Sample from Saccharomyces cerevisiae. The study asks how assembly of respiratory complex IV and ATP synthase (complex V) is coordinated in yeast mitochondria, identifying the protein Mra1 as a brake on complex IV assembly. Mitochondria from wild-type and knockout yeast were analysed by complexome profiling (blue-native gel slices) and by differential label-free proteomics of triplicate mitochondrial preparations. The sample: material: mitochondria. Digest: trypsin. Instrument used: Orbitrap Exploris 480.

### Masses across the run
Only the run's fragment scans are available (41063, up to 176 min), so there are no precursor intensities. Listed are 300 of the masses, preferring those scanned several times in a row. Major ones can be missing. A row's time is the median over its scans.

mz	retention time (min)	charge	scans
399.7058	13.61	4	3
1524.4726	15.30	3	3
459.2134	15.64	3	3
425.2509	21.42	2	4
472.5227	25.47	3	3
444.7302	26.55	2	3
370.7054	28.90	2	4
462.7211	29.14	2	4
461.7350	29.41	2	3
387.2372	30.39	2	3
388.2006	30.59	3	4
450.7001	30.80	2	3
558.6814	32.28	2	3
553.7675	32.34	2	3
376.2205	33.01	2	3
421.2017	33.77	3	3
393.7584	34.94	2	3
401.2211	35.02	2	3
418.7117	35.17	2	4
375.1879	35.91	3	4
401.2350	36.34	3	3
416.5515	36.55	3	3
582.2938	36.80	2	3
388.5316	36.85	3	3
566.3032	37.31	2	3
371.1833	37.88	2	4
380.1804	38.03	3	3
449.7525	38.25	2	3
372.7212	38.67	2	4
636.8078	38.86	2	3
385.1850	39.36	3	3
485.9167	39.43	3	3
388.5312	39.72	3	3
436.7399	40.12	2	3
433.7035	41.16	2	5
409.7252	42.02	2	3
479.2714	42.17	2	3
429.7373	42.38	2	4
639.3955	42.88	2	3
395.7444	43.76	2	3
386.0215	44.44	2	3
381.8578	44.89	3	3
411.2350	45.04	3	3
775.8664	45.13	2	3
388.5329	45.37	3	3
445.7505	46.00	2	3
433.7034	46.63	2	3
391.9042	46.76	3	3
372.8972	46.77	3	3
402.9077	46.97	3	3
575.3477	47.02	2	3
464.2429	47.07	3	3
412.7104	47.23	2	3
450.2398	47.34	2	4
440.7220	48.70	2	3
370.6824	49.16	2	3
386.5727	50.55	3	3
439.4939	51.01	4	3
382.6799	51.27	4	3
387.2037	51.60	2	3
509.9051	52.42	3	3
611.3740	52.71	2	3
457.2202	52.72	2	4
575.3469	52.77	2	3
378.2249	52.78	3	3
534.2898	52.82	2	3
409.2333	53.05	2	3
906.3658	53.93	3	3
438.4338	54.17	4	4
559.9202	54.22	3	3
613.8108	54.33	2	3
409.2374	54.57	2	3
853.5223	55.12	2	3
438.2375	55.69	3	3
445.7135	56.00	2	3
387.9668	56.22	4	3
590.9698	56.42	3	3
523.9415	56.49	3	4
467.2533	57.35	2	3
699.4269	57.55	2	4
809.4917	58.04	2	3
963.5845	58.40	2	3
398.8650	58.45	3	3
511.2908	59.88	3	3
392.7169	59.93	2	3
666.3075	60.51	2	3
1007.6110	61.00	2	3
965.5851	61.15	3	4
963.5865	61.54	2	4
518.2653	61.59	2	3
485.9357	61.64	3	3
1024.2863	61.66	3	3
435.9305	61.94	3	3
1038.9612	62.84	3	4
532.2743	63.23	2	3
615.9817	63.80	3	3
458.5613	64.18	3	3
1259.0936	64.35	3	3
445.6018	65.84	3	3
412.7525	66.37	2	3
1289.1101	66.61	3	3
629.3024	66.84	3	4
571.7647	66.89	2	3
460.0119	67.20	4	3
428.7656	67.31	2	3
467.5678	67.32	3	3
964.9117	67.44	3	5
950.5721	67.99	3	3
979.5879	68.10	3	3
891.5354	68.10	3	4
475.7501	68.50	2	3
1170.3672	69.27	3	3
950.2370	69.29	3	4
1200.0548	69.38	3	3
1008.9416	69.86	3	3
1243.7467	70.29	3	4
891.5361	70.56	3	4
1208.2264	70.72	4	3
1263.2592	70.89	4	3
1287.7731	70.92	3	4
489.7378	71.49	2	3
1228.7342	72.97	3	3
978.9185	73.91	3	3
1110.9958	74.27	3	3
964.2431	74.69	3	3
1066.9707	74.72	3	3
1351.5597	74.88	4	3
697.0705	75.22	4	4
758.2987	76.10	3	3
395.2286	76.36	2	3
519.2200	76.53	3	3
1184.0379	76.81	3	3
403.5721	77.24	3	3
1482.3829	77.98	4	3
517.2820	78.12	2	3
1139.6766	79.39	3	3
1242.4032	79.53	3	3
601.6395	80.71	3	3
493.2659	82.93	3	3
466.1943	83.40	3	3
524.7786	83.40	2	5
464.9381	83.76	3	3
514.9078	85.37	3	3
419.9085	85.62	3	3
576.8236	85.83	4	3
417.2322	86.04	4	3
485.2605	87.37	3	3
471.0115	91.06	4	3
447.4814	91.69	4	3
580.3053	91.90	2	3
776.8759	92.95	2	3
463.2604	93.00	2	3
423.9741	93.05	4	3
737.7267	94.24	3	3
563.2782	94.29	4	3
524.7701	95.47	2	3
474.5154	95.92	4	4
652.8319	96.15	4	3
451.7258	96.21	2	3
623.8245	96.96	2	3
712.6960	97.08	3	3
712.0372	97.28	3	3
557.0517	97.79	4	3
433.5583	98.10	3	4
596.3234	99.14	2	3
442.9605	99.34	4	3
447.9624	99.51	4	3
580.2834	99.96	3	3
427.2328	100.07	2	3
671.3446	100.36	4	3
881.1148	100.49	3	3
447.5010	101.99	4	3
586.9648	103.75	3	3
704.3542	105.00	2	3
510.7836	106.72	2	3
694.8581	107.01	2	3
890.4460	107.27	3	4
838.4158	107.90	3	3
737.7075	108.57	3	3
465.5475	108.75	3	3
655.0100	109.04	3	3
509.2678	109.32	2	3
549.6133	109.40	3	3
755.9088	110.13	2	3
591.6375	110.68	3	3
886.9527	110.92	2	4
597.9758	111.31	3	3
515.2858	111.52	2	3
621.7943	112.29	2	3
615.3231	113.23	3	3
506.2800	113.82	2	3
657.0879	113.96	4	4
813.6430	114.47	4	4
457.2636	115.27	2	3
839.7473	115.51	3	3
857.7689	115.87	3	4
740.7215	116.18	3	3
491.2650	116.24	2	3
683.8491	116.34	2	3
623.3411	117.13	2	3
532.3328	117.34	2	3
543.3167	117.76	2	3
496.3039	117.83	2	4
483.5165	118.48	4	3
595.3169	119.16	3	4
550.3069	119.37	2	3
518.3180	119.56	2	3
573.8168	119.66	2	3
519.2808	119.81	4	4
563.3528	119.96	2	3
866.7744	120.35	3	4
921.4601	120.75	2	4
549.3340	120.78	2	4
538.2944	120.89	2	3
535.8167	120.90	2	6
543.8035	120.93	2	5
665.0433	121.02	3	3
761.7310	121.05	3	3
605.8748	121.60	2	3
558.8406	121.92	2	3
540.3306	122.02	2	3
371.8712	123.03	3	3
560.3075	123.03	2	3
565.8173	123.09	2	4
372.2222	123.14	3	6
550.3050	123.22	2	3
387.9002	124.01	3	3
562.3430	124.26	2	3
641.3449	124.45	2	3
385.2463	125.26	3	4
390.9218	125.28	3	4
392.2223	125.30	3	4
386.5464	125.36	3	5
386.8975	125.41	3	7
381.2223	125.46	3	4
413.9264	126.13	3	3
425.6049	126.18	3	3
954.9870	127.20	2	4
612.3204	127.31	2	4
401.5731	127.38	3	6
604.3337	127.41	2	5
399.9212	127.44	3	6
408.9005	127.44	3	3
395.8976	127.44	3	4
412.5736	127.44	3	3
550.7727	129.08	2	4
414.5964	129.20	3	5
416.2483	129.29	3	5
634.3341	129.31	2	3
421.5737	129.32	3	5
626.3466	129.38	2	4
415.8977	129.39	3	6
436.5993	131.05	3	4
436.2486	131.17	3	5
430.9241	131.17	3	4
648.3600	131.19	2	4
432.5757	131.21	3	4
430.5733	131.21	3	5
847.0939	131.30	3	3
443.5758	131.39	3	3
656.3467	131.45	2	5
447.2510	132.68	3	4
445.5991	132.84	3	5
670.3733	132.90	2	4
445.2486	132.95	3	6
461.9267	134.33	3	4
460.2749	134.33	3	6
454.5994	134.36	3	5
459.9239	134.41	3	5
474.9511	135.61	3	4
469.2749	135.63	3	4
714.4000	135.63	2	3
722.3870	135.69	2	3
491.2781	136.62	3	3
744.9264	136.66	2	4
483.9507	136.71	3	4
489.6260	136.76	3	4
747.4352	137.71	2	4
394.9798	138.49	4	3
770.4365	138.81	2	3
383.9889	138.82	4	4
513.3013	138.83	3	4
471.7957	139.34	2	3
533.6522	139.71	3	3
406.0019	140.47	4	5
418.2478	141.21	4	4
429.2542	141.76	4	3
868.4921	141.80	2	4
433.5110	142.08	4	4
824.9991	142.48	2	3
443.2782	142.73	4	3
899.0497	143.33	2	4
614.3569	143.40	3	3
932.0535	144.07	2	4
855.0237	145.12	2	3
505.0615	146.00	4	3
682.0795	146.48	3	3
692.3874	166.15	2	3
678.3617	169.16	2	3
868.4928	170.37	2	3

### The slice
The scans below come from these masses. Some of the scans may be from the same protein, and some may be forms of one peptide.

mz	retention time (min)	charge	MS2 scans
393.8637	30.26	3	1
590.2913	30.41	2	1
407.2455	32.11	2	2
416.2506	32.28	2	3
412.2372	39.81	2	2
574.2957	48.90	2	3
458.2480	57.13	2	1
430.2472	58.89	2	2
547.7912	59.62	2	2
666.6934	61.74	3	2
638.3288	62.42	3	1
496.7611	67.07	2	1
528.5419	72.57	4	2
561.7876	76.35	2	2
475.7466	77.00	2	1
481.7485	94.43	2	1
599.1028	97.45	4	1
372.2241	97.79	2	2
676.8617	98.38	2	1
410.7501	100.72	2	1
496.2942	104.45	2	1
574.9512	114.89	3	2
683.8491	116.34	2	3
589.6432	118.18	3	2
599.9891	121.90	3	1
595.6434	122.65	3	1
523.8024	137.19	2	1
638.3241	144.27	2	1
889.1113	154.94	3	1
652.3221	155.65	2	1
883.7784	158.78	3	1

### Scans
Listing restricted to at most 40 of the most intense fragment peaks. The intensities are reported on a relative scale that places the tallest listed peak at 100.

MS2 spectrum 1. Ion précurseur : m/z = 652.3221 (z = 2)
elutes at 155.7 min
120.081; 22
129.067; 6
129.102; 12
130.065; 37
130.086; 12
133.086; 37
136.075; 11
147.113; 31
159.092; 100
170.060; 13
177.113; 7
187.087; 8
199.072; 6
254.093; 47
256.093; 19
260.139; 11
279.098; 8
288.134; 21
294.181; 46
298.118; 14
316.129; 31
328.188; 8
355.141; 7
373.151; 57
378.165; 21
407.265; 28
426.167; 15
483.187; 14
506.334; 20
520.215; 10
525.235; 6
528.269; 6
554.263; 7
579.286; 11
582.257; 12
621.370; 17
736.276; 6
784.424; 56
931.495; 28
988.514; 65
ID: [Formyl]-TWGFYDVLFK
Conf.: probable, 85%
Other candidates: other [outside chance, 15%]
Peak labels: y1 at 147.113, y2 at 294.181, y3 at 407.265, y4 at 506.334, y6 at 784.424, y7 at 931.495, y8 at 988.514, b2 at 316.129, b3 at 373.151, b4 at 520.215, y1-H2O at 129.102, y1-NH3 at 130.086, y9-NH3++ at 579.286, b2-H2O at 298.118, b3-H2O at 355.141, a2 at 288.134, internal YD at 279.098, internal DVL at 328.188, internal YDV at 378.165, internal FYD at 426.167, internal GFYD at 483.187, internal FYDV at 525.235, imm(F) at 120.081, imm(Y) at 136.075, imm(W) at 159.092

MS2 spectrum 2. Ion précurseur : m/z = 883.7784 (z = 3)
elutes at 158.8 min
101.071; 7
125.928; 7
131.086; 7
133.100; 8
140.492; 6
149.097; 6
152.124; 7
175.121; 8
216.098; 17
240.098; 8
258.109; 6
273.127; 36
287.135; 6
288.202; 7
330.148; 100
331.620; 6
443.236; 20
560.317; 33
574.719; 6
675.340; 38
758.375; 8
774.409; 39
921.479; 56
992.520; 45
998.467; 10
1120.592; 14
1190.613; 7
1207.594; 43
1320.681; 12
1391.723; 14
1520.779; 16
ID: [Formyl]-MLGLSQEQTIEALSQAFVDGQSLR
Conf.: probable, 85%
Other candidates: other [outside chance, 15%]
Peak labels: y1 at 175.121, y2 at 288.202, y5 at 560.317, y6 at 675.340, y7 at 774.409, y8 at 921.479, y9 at 992.520, y10 at 1120.592, y11 at 1207.594, y12 at 1320.681, y13 at 1391.723, y14 at 1520.779, b2 at 273.127, b3 at 330.148, b4 at 443.236, b9-H2O at 998.467, internal SQ at 216.098, internal QE-H2O at 240.098, internal QE at 258.109, internal SQA at 287.135, imm(Q) at 101.071

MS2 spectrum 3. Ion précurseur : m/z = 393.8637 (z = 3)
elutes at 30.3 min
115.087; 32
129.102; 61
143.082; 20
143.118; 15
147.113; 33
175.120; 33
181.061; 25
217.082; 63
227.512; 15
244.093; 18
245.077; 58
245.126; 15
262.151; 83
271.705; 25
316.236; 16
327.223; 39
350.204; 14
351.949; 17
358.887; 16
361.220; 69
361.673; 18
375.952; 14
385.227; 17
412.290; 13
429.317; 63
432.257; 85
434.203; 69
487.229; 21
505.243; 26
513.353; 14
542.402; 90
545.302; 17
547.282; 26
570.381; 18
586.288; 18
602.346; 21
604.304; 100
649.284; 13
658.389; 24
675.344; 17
ID: KSW[Dioxidation]AAGDAVSR
Conf.: probable, 85%
Other candidates: other [outside chance, 15%]
Peak labels: y1 at 175.120, y2 at 262.151, y3 at 361.220, y4 at 432.257, y5 at 547.282, y6 at 604.304, y7 at 675.344, b3 at 434.203, b4 at 505.243, y2-NH3 at 245.126, y6-H2O at 586.288, b4-H2O at 487.229, internal AA-CO at 115.087, internal AA at 143.082, internal AGD at 244.093

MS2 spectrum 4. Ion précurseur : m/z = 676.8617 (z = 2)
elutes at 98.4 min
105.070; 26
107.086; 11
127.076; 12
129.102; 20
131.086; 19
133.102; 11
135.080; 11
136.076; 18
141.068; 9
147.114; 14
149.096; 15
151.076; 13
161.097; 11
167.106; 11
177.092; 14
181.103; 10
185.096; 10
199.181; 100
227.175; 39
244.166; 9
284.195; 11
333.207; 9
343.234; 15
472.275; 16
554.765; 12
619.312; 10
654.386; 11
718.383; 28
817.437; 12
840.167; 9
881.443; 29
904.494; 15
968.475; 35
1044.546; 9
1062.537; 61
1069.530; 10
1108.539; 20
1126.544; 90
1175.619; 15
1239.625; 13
ID: unidentified

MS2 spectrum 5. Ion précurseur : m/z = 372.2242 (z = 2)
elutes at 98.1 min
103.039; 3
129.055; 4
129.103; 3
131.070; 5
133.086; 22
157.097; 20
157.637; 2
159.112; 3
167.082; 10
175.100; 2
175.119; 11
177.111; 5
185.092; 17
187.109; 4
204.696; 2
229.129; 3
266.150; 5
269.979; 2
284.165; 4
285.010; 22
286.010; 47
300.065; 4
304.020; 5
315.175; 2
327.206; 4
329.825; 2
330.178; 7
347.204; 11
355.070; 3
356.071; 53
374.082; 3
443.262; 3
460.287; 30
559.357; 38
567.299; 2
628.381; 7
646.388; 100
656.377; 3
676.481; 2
ID: PSVLTAR
Conf.: secure, 99%
Peak labels: y1 at 175.119, y3 at 347.204, y4 at 460.287, y5 at 559.357, y6 at 646.388, b2 at 185.092, y2-NH3 at 229.129, y3-NH3 at 330.178, y4-NH3 at 443.262, y6-H2O at 628.381, b2-H2O at 167.082, b3-H2O at 266.150, a2 at 157.097, internal SV-CO at 159.112, internal SV at 187.109

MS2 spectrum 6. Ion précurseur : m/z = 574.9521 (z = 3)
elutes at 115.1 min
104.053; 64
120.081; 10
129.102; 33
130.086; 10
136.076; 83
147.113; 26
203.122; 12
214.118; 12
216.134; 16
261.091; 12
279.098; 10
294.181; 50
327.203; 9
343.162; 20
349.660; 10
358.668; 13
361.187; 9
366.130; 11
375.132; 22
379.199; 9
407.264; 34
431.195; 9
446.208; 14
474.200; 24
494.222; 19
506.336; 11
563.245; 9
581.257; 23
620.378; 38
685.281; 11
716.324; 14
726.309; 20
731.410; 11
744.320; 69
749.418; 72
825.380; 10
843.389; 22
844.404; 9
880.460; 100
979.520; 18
ID: SKYDSYVMENVLFK
Conf.: secure, 99%
Peak labels: y1 at 147.113, y2 at 294.181, y3 at 407.264, y4 at 506.336, y5 at 620.378, y6 at 749.418, y7 at 880.460, y8 at 979.520, b2 at 216.134, b3 at 379.199, b4 at 494.222, b5 at 581.257, b6 at 744.320, b7 at 843.389, y1-H2O at 129.102, y1-NH3 at 130.086, y6-H2O at 731.410, b3-H2O at 361.187, b5-H2O at 563.245, b6-H2O at 726.309, b7-H2O at 825.380, a6 at 716.324, internal NV at 214.118, internal ME at 261.091, internal YD at 279.098, internal NVL at 327.203, internal ENV at 343.162, internal YDS at 366.130, internal MEN at 375.132, internal VMEN at 474.200, imm(M) at 104.053, imm(F) at 120.081, imm(Y) at 136.076

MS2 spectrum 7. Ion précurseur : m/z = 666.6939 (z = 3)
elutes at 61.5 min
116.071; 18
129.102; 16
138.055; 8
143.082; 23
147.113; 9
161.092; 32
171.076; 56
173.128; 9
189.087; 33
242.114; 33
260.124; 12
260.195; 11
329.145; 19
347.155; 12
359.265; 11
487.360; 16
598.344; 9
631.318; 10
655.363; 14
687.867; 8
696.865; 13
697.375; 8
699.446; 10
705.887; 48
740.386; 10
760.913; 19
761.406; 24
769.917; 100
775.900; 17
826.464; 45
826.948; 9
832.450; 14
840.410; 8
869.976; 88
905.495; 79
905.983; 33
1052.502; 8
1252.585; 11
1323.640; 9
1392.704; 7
ID: STASIQTNERPNPDKVLK
Conf.: secure, 99%
Peak labels: y1 at 147.113, y2 at 260.195, y3 at 359.265, y4 at 487.360, y6 at 699.446, y10++ at 598.344, y11++ at 655.363, y12++ at 705.887, y13++ at 769.917, y14++ at 826.464, y15++ at 869.976, y16++ at 905.495, b2 at 189.087, b3 at 260.124, b4 at 347.155, y1-H2O at 129.102, y12-NH3++ at 697.375, y13-H2O++ at 760.913, y13-NH3++ at 761.406, b2-H2O at 171.076, b3-H2O at 242.114, b4-H2O at 329.145, a2 at 161.092

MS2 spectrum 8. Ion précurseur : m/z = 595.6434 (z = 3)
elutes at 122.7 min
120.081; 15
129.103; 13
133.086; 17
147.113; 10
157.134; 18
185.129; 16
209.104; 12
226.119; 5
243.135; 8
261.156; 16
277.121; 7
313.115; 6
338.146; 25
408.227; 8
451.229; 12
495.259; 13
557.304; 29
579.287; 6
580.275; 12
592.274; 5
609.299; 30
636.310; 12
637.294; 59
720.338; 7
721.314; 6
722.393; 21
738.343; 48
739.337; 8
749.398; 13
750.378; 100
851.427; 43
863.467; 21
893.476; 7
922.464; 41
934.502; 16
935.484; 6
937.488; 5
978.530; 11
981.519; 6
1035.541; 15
ID: AHEIQ[Deamidated]GIIALENSFNK
Conf.: probable, 95%
Peak labels: y1 at 147.113, y2 at 261.156, y3 at 408.227, y4 at 495.259, y5 at 609.299, y6 at 738.343, y7 at 851.427, y8 at 922.464, y9 at 1035.541, b2 at 209.104, b3 at 338.146, b4 at 451.229, b4++ at 226.119, b5 at 580.275, b6 at 637.294, b7 at 750.378, b8 at 863.467, b9 at 934.502, y1-H2O at 129.103, y5-NH3 at 592.274, y6-H2O at 720.338, y6-NH3 at 721.314, internal IA-CO at 157.134, internal IA at 185.129, internal EI at 243.135, imm(F) at 120.081

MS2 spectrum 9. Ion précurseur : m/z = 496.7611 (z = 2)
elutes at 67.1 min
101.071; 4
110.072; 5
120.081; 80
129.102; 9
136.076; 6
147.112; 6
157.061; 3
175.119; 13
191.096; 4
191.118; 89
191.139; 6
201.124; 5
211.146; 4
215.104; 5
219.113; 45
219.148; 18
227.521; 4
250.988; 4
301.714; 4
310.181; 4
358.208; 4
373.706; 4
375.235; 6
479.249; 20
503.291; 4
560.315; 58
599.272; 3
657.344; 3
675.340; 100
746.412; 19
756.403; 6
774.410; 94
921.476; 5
Compared with scan 2, the neutral mass is about 1656.81 Da lighter. Shared peaks include that scan's y1, y5, y6, y7 and y8.
ID: AFVDGQSLR
Conf.: secure, 99%
Peak labels: y1 at 175.119, y3 at 375.235, y4 at 503.291, y5 at 560.315, y6 at 675.340, y7 at 774.410, y8 at 921.476, b2 at 219.113, y3-NH3 at 358.208, y7-H2O at 756.403, a2 at 191.118, internal SL at 201.124, internal VD at 215.104, imm(Q) at 101.071, imm(F) at 120.081

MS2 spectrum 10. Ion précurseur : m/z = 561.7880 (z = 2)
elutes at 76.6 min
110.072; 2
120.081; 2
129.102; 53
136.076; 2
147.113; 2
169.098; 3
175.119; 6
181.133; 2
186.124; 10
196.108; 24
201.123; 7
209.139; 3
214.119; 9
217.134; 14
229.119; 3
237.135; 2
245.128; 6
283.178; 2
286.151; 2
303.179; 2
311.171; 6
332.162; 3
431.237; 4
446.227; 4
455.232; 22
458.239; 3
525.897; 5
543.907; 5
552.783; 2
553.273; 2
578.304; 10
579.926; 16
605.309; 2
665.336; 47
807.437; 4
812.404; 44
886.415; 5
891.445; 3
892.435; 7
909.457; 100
ID: [Formyl]-GKPFSFQQR
Conf.: favoured, 80%
Other candidates: GK[Formyl]PFSFQQR [outside chance, 10%]
The peaks do not settle the modification site.
Peak labels (first sequence): y1 at 175.119, y2 at 303.179, y3 at 431.237, y4 at 578.304, y5 at 665.336, y6 at 812.404, y7 at 909.457, y7++ at 455.232, b2 at 214.119, b3 at 311.171, b4 at 458.239, y2-NH3 at 286.151, y7-H2O at 891.445, y7-NH3 at 892.435, y7-H2O++ at 446.227, b2-H2O at 196.108, a2 at 186.124, a3 at 283.178, prec-H2O++ at 552.783, prec-NH3++ at 553.273, internal PF-CO at 217.134, internal PF at 245.128, internal PFS at 332.162, imm(F) at 120.081

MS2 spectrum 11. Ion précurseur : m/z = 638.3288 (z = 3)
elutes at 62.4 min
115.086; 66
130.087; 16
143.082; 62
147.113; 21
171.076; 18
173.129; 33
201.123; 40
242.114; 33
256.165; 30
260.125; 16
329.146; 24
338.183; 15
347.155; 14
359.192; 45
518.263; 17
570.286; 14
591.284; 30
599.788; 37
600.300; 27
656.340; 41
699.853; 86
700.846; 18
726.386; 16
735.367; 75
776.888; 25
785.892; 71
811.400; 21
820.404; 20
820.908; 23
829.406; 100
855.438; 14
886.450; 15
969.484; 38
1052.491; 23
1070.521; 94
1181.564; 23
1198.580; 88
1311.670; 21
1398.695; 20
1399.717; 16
ID: AALSTASIQTNERPNPDK
Conf.: secure, 99%
Peak labels: y1 at 147.113, y3 at 359.192, y5 at 570.286, y6 at 726.386, y7 at 855.438, y8 at 969.484, y9 at 1070.521, y10 at 1198.580, y10++ at 599.788, y11 at 1311.670, y11++ at 656.340, y12 at 1398.695, y12++ at 699.853, y13++ at 735.367, y14++ at 785.892, y15++ at 829.406, b2 at 143.082, b3 at 256.165, y1-NH3 at 130.087, y10-NH3 at 1181.564, y10-NH3++ at 591.284, y14-H2O++ at 776.888, y15-H2O++ at 820.404, y15-NH3++ at 820.908, a2 at 115.086, internal LS-CO at 173.129, internal LS at 201.123, internal STA-H2O at 242.114, internal STA at 260.125, internal STAS at 347.155

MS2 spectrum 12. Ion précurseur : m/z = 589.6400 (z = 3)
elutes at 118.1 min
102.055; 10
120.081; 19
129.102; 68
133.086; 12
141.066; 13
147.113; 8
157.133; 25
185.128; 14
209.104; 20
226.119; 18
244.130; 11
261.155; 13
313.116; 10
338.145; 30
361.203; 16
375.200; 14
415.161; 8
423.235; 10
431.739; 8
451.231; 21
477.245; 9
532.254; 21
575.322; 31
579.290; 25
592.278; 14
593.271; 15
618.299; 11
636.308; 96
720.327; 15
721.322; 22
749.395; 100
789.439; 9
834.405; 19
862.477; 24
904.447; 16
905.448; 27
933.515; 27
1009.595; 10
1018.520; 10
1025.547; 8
Compared with scan 8, this peptide measures about 18.01 Da lighter. The peaks in common include that scan's b2, b3, b4, b4++, y1 and y2.
ID: AHEIQGIIALEN[Ammonia-loss]SFNK
Conf.: favoured, 70%
Other candidates: other [outside chance, 30%]
Peak labels: y1 at 147.113, y2 at 261.155, y5 at 592.278, y6 at 721.322, y7 at 834.405, y8 at 905.448, y9 at 1018.520, b2 at 209.104, b3 at 338.145, b4 at 451.231, b4++ at 226.119, b5 at 579.290, b6 at 636.308, b7 at 749.395, b7++ at 375.200, b8 at 862.477, b8++ at 431.739, b9 at 933.515, y1-H2O at 129.102, y2-NH3 at 244.130, y4-H2O at 477.245, b6-H2O at 618.299, b8-NH3++ at 423.235, internal IA-CO at 157.133, internal IA at 185.128, imm(E) at 102.055, imm(F) at 120.081

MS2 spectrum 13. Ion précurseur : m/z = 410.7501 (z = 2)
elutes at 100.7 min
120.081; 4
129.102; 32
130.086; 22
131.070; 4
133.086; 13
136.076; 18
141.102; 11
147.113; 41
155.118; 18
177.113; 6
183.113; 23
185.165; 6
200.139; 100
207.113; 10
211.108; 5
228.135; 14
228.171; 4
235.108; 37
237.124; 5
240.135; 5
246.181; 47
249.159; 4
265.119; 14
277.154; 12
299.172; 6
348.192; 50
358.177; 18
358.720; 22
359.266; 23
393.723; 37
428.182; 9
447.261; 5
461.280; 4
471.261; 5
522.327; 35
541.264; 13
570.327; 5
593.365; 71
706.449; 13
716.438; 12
ID: NLAYLVK
Conf.: secure, 99%
Peak labels: y1 at 147.113, y2 at 246.181, y3 at 359.266, y4 at 522.327, y5 at 593.365, y6 at 706.449, b2 at 228.135, b3 at 299.172, y1-H2O at 129.102, y1-NH3 at 130.086, y2-H2O at 228.171, b2-NH3 at 211.108, a2 at 200.139, internal AY-CO at 207.113, internal AY at 235.108, internal YL-CO at 249.159, internal YL at 277.154, internal LAY at 348.192, internal AYLV at 447.261, imm(Y) at 136.076

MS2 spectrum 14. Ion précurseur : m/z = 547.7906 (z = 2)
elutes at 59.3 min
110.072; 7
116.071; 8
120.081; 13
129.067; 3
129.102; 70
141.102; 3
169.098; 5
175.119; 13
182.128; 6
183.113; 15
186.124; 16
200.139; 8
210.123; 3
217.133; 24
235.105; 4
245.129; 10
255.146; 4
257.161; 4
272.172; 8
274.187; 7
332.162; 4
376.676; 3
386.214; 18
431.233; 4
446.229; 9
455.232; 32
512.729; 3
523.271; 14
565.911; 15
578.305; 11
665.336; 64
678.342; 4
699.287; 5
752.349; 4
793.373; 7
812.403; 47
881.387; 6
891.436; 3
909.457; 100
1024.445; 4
ID: GKPFSFQQR
Conf.: secure, 99%
Peak labels: y1 at 175.119, y3 at 431.233, y4 at 578.305, y5 at 665.336, y6 at 812.403, y7 at 909.457, y7++ at 455.232, b2 at 186.124, y7-H2O++ at 446.229, b2-NH3 at 169.098, internal PF-CO at 217.133, internal FS at 235.105, internal PF at 245.129, internal PFS at 332.162, imm(F) at 120.081

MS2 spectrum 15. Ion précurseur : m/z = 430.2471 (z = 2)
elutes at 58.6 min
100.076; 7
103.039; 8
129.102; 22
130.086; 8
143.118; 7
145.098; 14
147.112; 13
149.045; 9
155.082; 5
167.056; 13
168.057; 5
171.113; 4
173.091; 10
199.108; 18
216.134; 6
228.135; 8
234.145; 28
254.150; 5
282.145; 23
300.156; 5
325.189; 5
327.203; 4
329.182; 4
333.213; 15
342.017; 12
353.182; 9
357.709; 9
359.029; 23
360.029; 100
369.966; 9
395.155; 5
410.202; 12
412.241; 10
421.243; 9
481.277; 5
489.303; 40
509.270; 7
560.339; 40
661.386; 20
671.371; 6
ID: [Formyl]-VATAGVVSK
Conf.: probable, 85%
Other candidates: other [outside chance, 15%]
Peak labels: y1 at 147.112, y2 at 234.145, y3 at 333.213, y5 at 489.303, y6 at 560.339, y7 at 661.386, b2 at 199.108, b3 at 300.156, y1-H2O at 129.102, y1-NH3 at 130.086, y2-H2O at 216.134, y8-H2O++ at 357.709, b3-H2O at 282.145, b4-H2O at 353.182, b5-H2O at 410.202, b6-H2O at 509.270, a1 at 100.076, a2 at 171.113, prec-H2O++ at 421.243, internal AT-CO at 145.098, internal AT-H2O at 155.082, internal AT at 173.091, internal AGV at 228.135, internal AGVV at 327.203, internal TAGV at 329.182

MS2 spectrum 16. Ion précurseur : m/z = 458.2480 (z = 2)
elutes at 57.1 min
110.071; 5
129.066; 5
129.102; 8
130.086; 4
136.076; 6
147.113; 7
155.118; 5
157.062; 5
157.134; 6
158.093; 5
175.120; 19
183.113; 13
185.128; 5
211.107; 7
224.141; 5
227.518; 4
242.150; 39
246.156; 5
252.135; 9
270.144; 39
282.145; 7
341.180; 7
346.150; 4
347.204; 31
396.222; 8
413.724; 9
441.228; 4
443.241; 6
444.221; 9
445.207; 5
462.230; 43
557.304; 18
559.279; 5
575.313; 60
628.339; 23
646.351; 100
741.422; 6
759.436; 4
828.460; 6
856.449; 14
ID: SS[Dehydrated]LALDTAR
Conf.: favoured, 70%
Other candidates: S[Dehydrated]SLALDTAR [outside chance, 20%]
The peaks do not settle the modification site.
Peak labels (first sequence): y1 at 175.120, y2 at 246.156, y3 at 347.204, y4 at 462.230, y5 at 575.313, y6 at 646.351, y7 at 759.436, y8 at 828.460, b2 at 157.062, b3 at 270.144, b4 at 341.180, y1-NH3 at 158.093, y4-H2O at 444.221, y4-NH3 at 445.207, y5-H2O at 557.304, y6-H2O at 628.339, y7-H2O at 741.422, b3-H2O at 252.135, a2 at 129.066, a3 at 242.150, internal S[Dehydrated]L-CO at 155.118, internal LA-CO at 157.134, internal S[Dehydrated]L at 183.113, internal LA at 185.128

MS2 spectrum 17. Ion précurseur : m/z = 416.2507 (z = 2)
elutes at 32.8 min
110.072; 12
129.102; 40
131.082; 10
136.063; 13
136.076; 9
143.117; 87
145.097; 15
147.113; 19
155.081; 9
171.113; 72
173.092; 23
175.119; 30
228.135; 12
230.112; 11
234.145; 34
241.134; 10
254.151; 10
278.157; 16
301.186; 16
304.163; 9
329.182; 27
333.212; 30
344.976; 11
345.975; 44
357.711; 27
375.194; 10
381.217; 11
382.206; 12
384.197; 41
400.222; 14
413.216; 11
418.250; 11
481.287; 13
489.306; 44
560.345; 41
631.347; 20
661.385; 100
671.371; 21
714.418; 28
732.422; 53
Against scan 15, this peptide measures about 27.99 Da lighter. The peaks in common include that scan's y1, y2, y3, y5, y6 and y7. Moved by the same mass: that scan's b2 to 171.113.
ID: VATAGVVSK
Conf.: secure, 99%
Peak labels: y1 at 147.113, y2 at 234.145, y3 at 333.212, y5 at 489.306, y6 at 560.345, y7 at 661.385, y8 at 732.422, b2 at 171.113, b5 at 400.222, y1-H2O at 129.102, y8-H2O at 714.418, y8-H2O++ at 357.711, b3-H2O at 254.151, b5-H2O at 382.206, a2 at 143.117, internal AT-CO at 145.097, internal AT-H2O at 155.081, internal AT at 173.092, internal AGV at 228.135, internal TAG at 230.112, internal TAGV at 329.182

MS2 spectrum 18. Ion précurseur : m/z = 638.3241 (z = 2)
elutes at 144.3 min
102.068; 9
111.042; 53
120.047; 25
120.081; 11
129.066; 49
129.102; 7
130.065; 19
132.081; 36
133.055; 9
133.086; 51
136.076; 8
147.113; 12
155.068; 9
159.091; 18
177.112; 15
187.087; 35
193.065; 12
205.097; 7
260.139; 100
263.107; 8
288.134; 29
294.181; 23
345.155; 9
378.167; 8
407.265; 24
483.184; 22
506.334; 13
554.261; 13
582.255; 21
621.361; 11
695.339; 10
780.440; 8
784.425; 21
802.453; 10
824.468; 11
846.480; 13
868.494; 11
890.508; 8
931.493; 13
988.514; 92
Against scan 1, the neutral mass is about 28.00 Da lighter. The peaks in common include that scan's y1, y2, y3, y4, y6, y7 and y8. Moved by the same mass: scan 1's b2 to 288.134, b3 to 345.155.
ID: TWGFYDVLFK
Conf.: secure, 99%
Peak labels: y1 at 147.113, y2 at 294.181, y3 at 407.265, y4 at 506.334, y5 at 621.361, y6 at 784.425, y7 at 931.493, y8 at 988.514, b2 at 288.134, b3 at 345.155, y1-H2O at 129.102, a2 at 260.139, internal GF at 205.097, internal YDV at 378.167, imm(F) at 120.081, imm(Y) at 136.076, imm(W) at 159.091

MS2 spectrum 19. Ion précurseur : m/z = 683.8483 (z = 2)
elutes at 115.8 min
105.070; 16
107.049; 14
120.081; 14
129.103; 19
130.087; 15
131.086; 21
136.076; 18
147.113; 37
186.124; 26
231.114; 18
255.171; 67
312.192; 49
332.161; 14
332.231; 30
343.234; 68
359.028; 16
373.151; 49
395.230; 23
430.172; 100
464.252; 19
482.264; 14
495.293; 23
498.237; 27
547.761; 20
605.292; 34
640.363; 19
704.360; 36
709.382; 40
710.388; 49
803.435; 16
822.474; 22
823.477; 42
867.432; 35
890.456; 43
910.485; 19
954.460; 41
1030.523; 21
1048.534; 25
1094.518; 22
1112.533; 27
ID: [Formyl]-ILGTSYVM[Oxidation]DPVK
Conf.: probable, 85%
Other candidates: other [outside chance, 15%]
Peak labels: y1 at 147.113, y3 at 343.234, y5 at 605.292, y6 at 704.360, y7 at 867.432, y8 at 954.460, y10 at 1112.533, b2 at 255.171, b3 at 312.192, y1-H2O at 129.103, y1-NH3 at 130.087, y6-CH4SO at 640.363, y7-CH4SO at 803.435, y8-CH4SO at 890.456, y10-CH4SO at 1048.534, y10-H2O at 1094.518, y10-H2O++ at 547.761, b4-H2O at 395.230, b5-H2O at 482.264, imm(Y) at 136.076

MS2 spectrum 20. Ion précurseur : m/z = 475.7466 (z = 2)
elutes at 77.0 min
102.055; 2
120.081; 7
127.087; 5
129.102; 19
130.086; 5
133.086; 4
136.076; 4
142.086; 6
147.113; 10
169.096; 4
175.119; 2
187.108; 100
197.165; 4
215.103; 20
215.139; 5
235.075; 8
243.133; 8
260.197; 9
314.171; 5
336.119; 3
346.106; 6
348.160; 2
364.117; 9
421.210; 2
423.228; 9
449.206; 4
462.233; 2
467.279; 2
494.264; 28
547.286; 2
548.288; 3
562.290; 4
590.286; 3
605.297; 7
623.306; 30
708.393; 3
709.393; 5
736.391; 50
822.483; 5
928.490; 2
ID: DVLEAM[Dioxidation]IK
Conf.: probable, 90%
Peak labels: y1 at 147.113, y2 at 260.197, y3 at 423.228, y4 at 494.264, y5 at 623.306, y6 at 736.391, b2 at 215.103, y1-H2O at 129.102, y1-NH3 at 130.086, y5-H2O at 605.297, a2 at 187.108, internal LE-CO at 215.139, internal AM[Dioxidation] at 235.075, internal LE at 243.133, internal LEA at 314.171, internal EAM[Dioxidation]-H2O at 346.106, internal AM[Dioxidation]I at 348.160, internal EAM[Dioxidation] at 364.117, imm(E) at 102.055

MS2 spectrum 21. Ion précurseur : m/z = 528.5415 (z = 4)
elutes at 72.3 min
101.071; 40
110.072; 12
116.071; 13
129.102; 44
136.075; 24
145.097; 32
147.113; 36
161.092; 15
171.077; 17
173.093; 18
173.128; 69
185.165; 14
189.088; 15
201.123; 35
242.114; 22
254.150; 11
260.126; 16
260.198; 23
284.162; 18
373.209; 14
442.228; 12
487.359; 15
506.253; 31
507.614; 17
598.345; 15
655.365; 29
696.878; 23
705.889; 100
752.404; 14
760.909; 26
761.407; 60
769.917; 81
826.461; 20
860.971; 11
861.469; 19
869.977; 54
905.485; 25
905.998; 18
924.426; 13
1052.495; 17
Relative to scan 7, the neutral mass is about 113.08 Da heavier. Shared peaks include that scan's y4, y10++, y11++, y12++, y13++, y14++, y15++ and y16++. Moved by the same mass: scan 7's b3 to 373.209 (b4 here).
ID: LSTASIQTNERPNPDKVLK
Conf.: secure, 99%
Peak labels: y1 at 147.113, y2 at 260.198, y4 at 487.359, y10++ at 598.345, y11++ at 655.365, y12++ at 705.889, y13++ at 769.917, y14++ at 826.461, y15++ at 869.977, y16++ at 905.485, b2 at 201.123, b4 at 373.209, y1-H2O at 129.102, y12-H2O++ at 696.878, y13-H2O++ at 760.909, y13-NH3++ at 761.407, y15-H2O++ at 860.971, y15-NH3++ at 861.469, b3-H2O at 284.162, b5-H2O at 442.228, a2 at 173.128, internal TA-CO at 145.097, internal ST-CO at 161.092, internal ST-H2O at 171.077, internal TA at 173.093, internal ST at 189.088, internal STA-H2O at 242.114, internal STA at 260.126, imm(Q) at 101.071

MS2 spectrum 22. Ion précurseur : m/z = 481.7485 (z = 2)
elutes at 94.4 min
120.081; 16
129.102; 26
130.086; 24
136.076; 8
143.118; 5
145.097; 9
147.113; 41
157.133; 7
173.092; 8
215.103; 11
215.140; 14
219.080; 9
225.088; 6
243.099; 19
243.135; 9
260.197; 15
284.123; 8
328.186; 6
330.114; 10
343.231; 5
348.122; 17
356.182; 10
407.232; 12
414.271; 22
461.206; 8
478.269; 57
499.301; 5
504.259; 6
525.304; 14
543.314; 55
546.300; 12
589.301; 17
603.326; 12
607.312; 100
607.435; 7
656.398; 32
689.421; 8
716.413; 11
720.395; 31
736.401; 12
ID: [Formyl]-DVLEAM[Oxidation]IK
Conf.: probable, 85%
Other candidates: other [outside chance, 15%]
Peak labels: y1 at 147.113, y2 at 260.197, y3 at 407.232, y4 at 478.269, y5 at 607.312, y6 at 720.395, b2 at 243.099, b3 at 356.182, y1-H2O at 129.102, y1-NH3 at 130.086, y3-CH4SO at 343.231, y4-CH4SO at 414.271, y5-CH4SO at 543.314, y5-H2O at 589.301, y6-CH4SO at 656.398, b2-H2O at 225.088, a2 at 215.103, a3 at 328.186, internal LE-CO at 215.140, internal AM[Oxidation] at 219.080, internal LE at 243.135, internal EAM[Oxidation]-H2O at 330.114, internal EAM[Oxidation] at 348.122, internal LEAM[Oxidation] at 461.206

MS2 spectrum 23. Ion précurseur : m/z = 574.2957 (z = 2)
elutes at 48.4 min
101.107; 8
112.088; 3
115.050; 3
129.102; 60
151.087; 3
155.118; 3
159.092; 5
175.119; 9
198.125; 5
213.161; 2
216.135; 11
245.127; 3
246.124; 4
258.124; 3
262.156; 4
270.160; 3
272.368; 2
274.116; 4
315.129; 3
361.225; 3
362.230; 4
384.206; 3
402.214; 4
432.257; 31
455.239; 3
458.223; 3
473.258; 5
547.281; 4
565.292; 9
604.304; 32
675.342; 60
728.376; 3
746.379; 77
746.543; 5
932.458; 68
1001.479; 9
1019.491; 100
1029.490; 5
Compared with scan 3, this peptide measures about 31.99 Da lighter. The peaks in common include that scan's y1, y4, y5, y6 and y7. Shifted by that mass: that scan's b3 to 402.214.
ID: KSWAAGDAVSR
Conf.: secure, 99%
Peak labels: y1 at 175.119, y4 at 432.257, y5 at 547.281, y6 at 604.304, y7 at 675.342, y8 at 746.379, y9 at 932.458, y10 at 1019.491, b2 at 216.135, b3 at 402.214, y2-NH3 at 245.127, y8-H2O at 728.376, y9-NH3++ at 458.223, y10-H2O at 1001.479, b2-H2O at 198.125, b3-H2O at 384.206, b4-H2O at 455.239, a1 at 101.107, prec-H2O++ at 565.292, internal SW-CO at 246.124, internal WA at 258.124, internal SW at 274.116, internal AAGD at 315.129, imm(R-NH3) at 112.088, imm(W) at 159.092

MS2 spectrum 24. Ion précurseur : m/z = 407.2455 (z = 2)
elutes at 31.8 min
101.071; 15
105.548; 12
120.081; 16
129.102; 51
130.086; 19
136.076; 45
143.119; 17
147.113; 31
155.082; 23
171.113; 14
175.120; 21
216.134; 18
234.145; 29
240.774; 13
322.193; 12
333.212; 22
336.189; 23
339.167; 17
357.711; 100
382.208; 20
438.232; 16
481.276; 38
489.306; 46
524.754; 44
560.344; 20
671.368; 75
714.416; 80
Compared with scan 17, the neutral mass is about 18.01 Da lighter. The peaks in common include that scan's b2, y1, y2, y3, y5 and y6. Moved by the same mass: that scan's b5 to 382.208, y8 to 714.416.
ID: VAT[Dehydrated]AGVVSK
Conf.: probable, 90%
Peak labels: y1 at 147.113, y2 at 234.145, y3 at 333.212, y5 at 489.306, y6 at 560.344, y7++ at 322.193, y8 at 714.416, y8++ at 357.711, b2 at 171.113, b5 at 382.208, b6 at 481.276, y1-H2O at 129.102, y1-NH3 at 130.086, y2-H2O at 216.134, a2 at 143.119, internal AT[Dehydrated] at 155.082

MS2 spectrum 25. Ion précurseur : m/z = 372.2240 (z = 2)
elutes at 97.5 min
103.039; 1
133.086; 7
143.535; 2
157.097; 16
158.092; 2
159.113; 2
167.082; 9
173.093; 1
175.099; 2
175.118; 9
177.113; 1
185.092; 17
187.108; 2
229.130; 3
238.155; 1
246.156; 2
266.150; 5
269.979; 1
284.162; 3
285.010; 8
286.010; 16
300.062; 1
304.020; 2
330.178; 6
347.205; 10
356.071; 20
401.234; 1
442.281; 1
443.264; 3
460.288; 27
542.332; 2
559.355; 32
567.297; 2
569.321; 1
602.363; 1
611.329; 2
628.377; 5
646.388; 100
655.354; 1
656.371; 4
The same precursor as scan 5. The peaks in common include that scan's b2, y1, y3, y4, y5 and y6.
ID: PSVLTAR
Conf.: secure, 99%
Peak labels: y1 at 175.118, y2 at 246.156, y3 at 347.205, y4 at 460.288, y5 at 559.355, y6 at 646.388, b2 at 185.092, b3 at 284.162, y1-NH3 at 158.092, y2-NH3 at 229.130, y3-NH3 at 330.178, y4-H2O at 442.281, y4-NH3 at 443.264, y5-NH3 at 542.332, y6-H2O at 628.377, b2-H2O at 167.082, b3-H2O at 266.150, a2 at 157.097, internal SV-CO at 159.113, internal TA at 173.093, internal SV at 187.108

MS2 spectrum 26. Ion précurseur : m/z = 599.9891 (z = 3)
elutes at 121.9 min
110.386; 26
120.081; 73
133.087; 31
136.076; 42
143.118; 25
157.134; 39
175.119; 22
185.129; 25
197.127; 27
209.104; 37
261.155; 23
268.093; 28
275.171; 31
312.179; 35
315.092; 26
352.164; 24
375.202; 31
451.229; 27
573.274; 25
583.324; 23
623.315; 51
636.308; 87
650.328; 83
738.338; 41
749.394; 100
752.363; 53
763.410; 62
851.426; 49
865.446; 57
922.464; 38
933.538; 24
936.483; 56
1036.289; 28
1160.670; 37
ID: AHEIQGIIALENSFNK[Methyl]
Conf.: outside chance, 30%
Other candidates: AHEIQGIIALE[Methyl]NSFNK [outside chance, 15%]; other [uncertain, 55%]
The peaks do not settle the modification site.
Peak labels (first sequence): y2 at 275.171, y5 at 623.315, y6 at 752.363, y7 at 865.446, y8 at 936.483, b2 at 209.104, b4 at 451.229, b6 at 636.308, b7 at 749.394, b7++ at 375.202, y1-H2O at 143.118, internal IA-CO at 157.134, internal IA at 185.129, imm(F) at 120.081

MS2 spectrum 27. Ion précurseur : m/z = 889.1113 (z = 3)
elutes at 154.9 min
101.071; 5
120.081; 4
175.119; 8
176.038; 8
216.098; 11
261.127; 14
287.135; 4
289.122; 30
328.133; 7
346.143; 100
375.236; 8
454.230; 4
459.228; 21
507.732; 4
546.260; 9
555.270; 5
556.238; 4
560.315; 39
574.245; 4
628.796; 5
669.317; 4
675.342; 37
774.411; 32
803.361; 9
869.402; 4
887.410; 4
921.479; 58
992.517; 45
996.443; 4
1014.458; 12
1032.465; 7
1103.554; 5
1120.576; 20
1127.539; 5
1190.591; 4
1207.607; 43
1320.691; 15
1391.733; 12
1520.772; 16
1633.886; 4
Relative to scan 2, the neutral mass is about 16.00 Da heavier. Recurring here: that scan's y7, y8, y9, y10, y11, y12, y13 and y14. Shifted by that mass: scan 2's b2 to 289.122, b3 to 346.143, b4 to 459.228.
ID: [Formyl]-M[Oxidation]LGLSQEQTIEALSQAFVDGQSLR
Conf.: probable, 90%
Peak labels: y1 at 175.119, y3 at 375.236, y5 at 560.315, y6 at 675.342, y7 at 774.411, y8 at 921.479, y9 at 992.517, y10 at 1120.576, y11 at 1207.607, y12 at 1320.691, y13 at 1391.733, y14 at 1520.772, b1 at 176.038, b2 at 289.122, b3 at 346.143, b4 at 459.228, b5 at 546.260, b7 at 803.361, b9 at 1032.465, y10-NH3 at 1103.554, y11-NH3 at 1190.591, b3-H2O at 328.133, b9-H2O at 1014.458, b10-H2O at 1127.539, a2 at 261.127, internal SQ at 216.098, internal SQA at 287.135, imm(Q) at 101.071, imm(F) at 120.081

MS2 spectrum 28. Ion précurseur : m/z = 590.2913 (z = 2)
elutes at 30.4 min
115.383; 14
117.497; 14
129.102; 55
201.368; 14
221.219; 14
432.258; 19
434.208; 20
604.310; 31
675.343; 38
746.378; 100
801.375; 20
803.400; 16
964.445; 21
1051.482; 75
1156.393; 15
The same neutral mass as scan 3, in a different charge state and at about the same time. The peaks in common include scan 3's b3, y4, y6 and y7.
ID: KSW[Dioxidation]AAGDAVSR
Conf.: probable, 90%
Peak labels: y4 at 432.258, y6 at 604.310, y7 at 675.343, y8 at 746.378, y9 at 964.445, y10 at 1051.482, b3 at 434.208

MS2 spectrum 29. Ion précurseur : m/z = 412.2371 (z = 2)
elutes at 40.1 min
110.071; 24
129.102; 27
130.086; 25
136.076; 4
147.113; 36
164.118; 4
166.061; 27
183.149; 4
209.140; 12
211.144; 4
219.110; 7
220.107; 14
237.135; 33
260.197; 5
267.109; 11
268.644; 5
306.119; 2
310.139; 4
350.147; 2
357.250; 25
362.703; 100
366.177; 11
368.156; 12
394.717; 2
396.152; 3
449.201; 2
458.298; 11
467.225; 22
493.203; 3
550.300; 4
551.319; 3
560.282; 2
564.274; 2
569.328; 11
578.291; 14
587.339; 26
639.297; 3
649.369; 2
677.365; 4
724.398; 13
ID: VHETPLK
Conf.: secure, 99%
Peak labels: y1 at 147.113, y2 at 260.197, y3 at 357.250, y4 at 458.298, y5 at 587.339, y6 at 724.398, y6++ at 362.703, b2 at 237.135, b3 at 366.177, b4 at 467.225, b5 at 564.274, b6 at 677.365, y1-H2O at 129.102, y1-NH3 at 130.086, y5-H2O at 569.328, a2 at 209.140, a6 at 649.369, internal PL-CO at 183.149, internal PL at 211.144, internal HE at 267.109, internal HET-H2O at 350.147, internal HET at 368.156, imm(H) at 110.071

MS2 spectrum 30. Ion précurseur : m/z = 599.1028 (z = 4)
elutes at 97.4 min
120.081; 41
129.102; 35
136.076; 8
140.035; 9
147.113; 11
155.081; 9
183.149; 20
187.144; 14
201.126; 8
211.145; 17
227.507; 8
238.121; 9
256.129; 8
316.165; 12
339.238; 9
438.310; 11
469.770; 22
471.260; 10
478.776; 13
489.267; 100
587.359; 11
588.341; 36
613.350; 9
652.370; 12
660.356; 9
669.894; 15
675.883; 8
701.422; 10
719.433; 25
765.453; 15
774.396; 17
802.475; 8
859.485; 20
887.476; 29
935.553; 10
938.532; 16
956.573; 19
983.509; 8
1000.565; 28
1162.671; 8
ID: FK[Carbamidomethyl]QAQNIIKPIVPGTIVPSGTK
Conf.: uncertain, 55%
Other candidates: [Carbamidomethyl]-FKQAQNIIKPIVPGTIVPSGTK [outside chance, 20%]; other [outside chance, 25%]
The peaks do not settle the modification site.
Peak labels (first sequence): y1 at 147.113, y5 at 489.267, y6 at 588.341, y7 at 701.422, y8 at 802.475, y9 at 859.485, y10++ at 478.776, b5 at 660.356, b6 at 774.396, b7 at 887.476, b8 at 1000.565, b10++ at 613.350, b11++ at 669.894, b12++ at 719.433, y1-H2O at 129.102, y5-H2O at 471.260, y10-H2O at 938.532, y10-H2O++ at 469.770, b2-NH3 at 316.165, internal PG at 155.081, internal PI-CO at 183.149, internal PI at 211.145, internal PGT-H2O at 238.121, internal PGT at 256.129, internal IKP at 339.238, internal KPIV at 438.310, imm(F) at 120.081

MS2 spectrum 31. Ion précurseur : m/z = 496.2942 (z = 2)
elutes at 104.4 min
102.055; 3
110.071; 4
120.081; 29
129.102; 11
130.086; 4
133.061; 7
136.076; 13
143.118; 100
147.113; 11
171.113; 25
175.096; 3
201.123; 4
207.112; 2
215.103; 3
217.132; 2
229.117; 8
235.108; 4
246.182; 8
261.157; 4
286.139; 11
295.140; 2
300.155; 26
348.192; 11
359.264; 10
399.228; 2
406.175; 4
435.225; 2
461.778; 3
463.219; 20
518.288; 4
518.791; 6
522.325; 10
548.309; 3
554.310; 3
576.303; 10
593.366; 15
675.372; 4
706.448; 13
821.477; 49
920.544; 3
Against scan 13, the neutral mass is about 171.09 Da heavier. Shared peaks include that scan's y1, y2, y3, y4, y5 and y6. Moved by the same mass: that scan's b2 to 399.228 (b4 here).
ID: AVN[Deamidated]LAYLVK
Conf.: secure, 99%
Peak labels: y1 at 147.113, y2 at 246.182, y3 at 359.264, y4 at 522.325, y5 at 593.366, y6 at 706.448, y7 at 821.477, y8 at 920.544, b2 at 171.113, b3 at 286.139, b4 at 399.228, y1-H2O at 129.102, y1-NH3 at 130.086, a2 at 143.118, internal N[Deamidated]L-CO at 201.123, internal AY-CO at 207.112, internal VN[Deamidated] at 215.103, internal N[Deamidated]L at 229.117, internal AY at 235.108, internal N[Deamidated]LA at 300.155, internal LAY at 348.192, internal N[Deamidated]LAY at 463.219, imm(Y) at 136.076

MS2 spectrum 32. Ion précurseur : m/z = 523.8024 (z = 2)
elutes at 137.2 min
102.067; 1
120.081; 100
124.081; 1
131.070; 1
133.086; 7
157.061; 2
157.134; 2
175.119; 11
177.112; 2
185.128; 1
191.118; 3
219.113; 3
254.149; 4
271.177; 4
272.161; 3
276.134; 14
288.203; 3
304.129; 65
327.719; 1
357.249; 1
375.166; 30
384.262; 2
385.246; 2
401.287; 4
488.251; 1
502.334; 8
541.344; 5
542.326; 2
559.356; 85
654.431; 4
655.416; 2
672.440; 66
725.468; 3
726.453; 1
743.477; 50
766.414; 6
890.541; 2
ID: [Formyl]-GAFAIGTLIR
Conf.: probable, 90%
Peak labels: y1 at 175.119, y2 at 288.203, y3 at 401.287, y4 at 502.334, y5 at 559.356, y6 at 672.440, y7 at 743.477, y8 at 890.541, b2 at 157.061, b3 at 304.129, b4 at 375.166, b5 at 488.251, y2-NH3 at 271.177, y3-NH3 at 384.262, y5-H2O at 541.344, y5-NH3 at 542.326, y6-H2O at 654.431, y6-NH3 at 655.416, y6-H2O++ at 327.719, y7-H2O at 725.468, y7-NH3 at 726.453, a3 at 276.134, internal AI-CO at 157.134, internal AI at 185.128, internal AF-CO at 191.118, internal AF at 219.113, internal IGT-H2O at 254.149, internal IGT at 272.161, internal IGTL at 385.246, imm(F) at 120.081

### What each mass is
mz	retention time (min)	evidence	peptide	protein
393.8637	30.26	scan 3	KSW[Dioxidation]AAGDAVSR	PDH1
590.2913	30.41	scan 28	KSW[Dioxidation]AAGDAVSR	PDH1
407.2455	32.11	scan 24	VAT[Dehydrated]AGVVSK	PDH1
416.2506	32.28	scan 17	VATAGVVSK	PDH1
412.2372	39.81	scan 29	VHETPLK	PDH1
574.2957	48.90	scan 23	KSWAAGDAVSR	PDH1
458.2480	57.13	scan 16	SS[Dehydrated]LALDTAR (site uncertain)	PDH1
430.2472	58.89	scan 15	[Formyl]-VATAGVVSK	PDH1
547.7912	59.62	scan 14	GKPFSFQQR	PDH1
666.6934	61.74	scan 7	STASIQTNERPNPDKVLK	PDH1
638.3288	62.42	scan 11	AALSTASIQTNERPNPDK	PDH1
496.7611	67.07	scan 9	AFVDGQSLR	PDH1
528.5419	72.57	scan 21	LSTASIQTNERPNPDKVLK	PDH1
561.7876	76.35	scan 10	[Formyl]-GKPFSFQQR (site uncertain)	PDH1
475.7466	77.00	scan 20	DVLEAM[Dioxidation]IK	PDH1
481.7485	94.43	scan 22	[Formyl]-DVLEAM[Oxidation]IK	PDH1
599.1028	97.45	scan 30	FK[Carbamidomethyl]QAQNIIKPIVPGTIVPSGTK (uncertain)	PDH1, if the peptide is right
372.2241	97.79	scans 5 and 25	PSVLTAR	PDH1
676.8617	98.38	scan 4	unknown	-
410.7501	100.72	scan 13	NLAYLVK	PDH1
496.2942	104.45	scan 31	AVN[Deamidated]LAYLVK	PDH1
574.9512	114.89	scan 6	SKYDSYVMENVLFK	PDH1
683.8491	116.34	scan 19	[Formyl]-ILGTSYVM[Oxidation]DPVK	PDH1
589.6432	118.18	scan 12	AHEIQGIIALEN[Ammonia-loss]SFNK (uncertain)	PDH1, if the peptide is right
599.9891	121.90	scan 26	AHEIQGIIALENSFNK[Methyl] (only a guess)	PDH1, if the peptide is right
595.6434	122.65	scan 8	AHEIQ[Deamidated]GIIALENSFNK	PDH1
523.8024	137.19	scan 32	[Formyl]-GAFAIGTLIR	PDH1
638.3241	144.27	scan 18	TWGFYDVLFK	PDH1
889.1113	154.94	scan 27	[Formyl]-M[Oxidation]LGLSQEQTIEALSQAFVDGQSLR	PDH1
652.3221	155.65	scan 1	[Formyl]-TWGFYDVLFK	PDH1
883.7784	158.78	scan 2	[Formyl]-MLGLSQEQTIEALSQAFVDGQSLR	PDH1

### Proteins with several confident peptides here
- Scans 1, 2, 3, 5, 6, 7, 8, 9, 10, 11, 13, 14, 15, 16, 17, 18, 19, 20, 21, 22, 23, 24, 25, 27, 28, 29, 31 and 32: 19 peptides of Probable 2-methylcitrate dehydratase (PDH1, Q12428). These scans cover residues 22-42, 48-63, 101-122, 171-194, 205-237, 249-268 and 276-315 of its 516 residues. Scans 12, 26 and 30 may belong here too.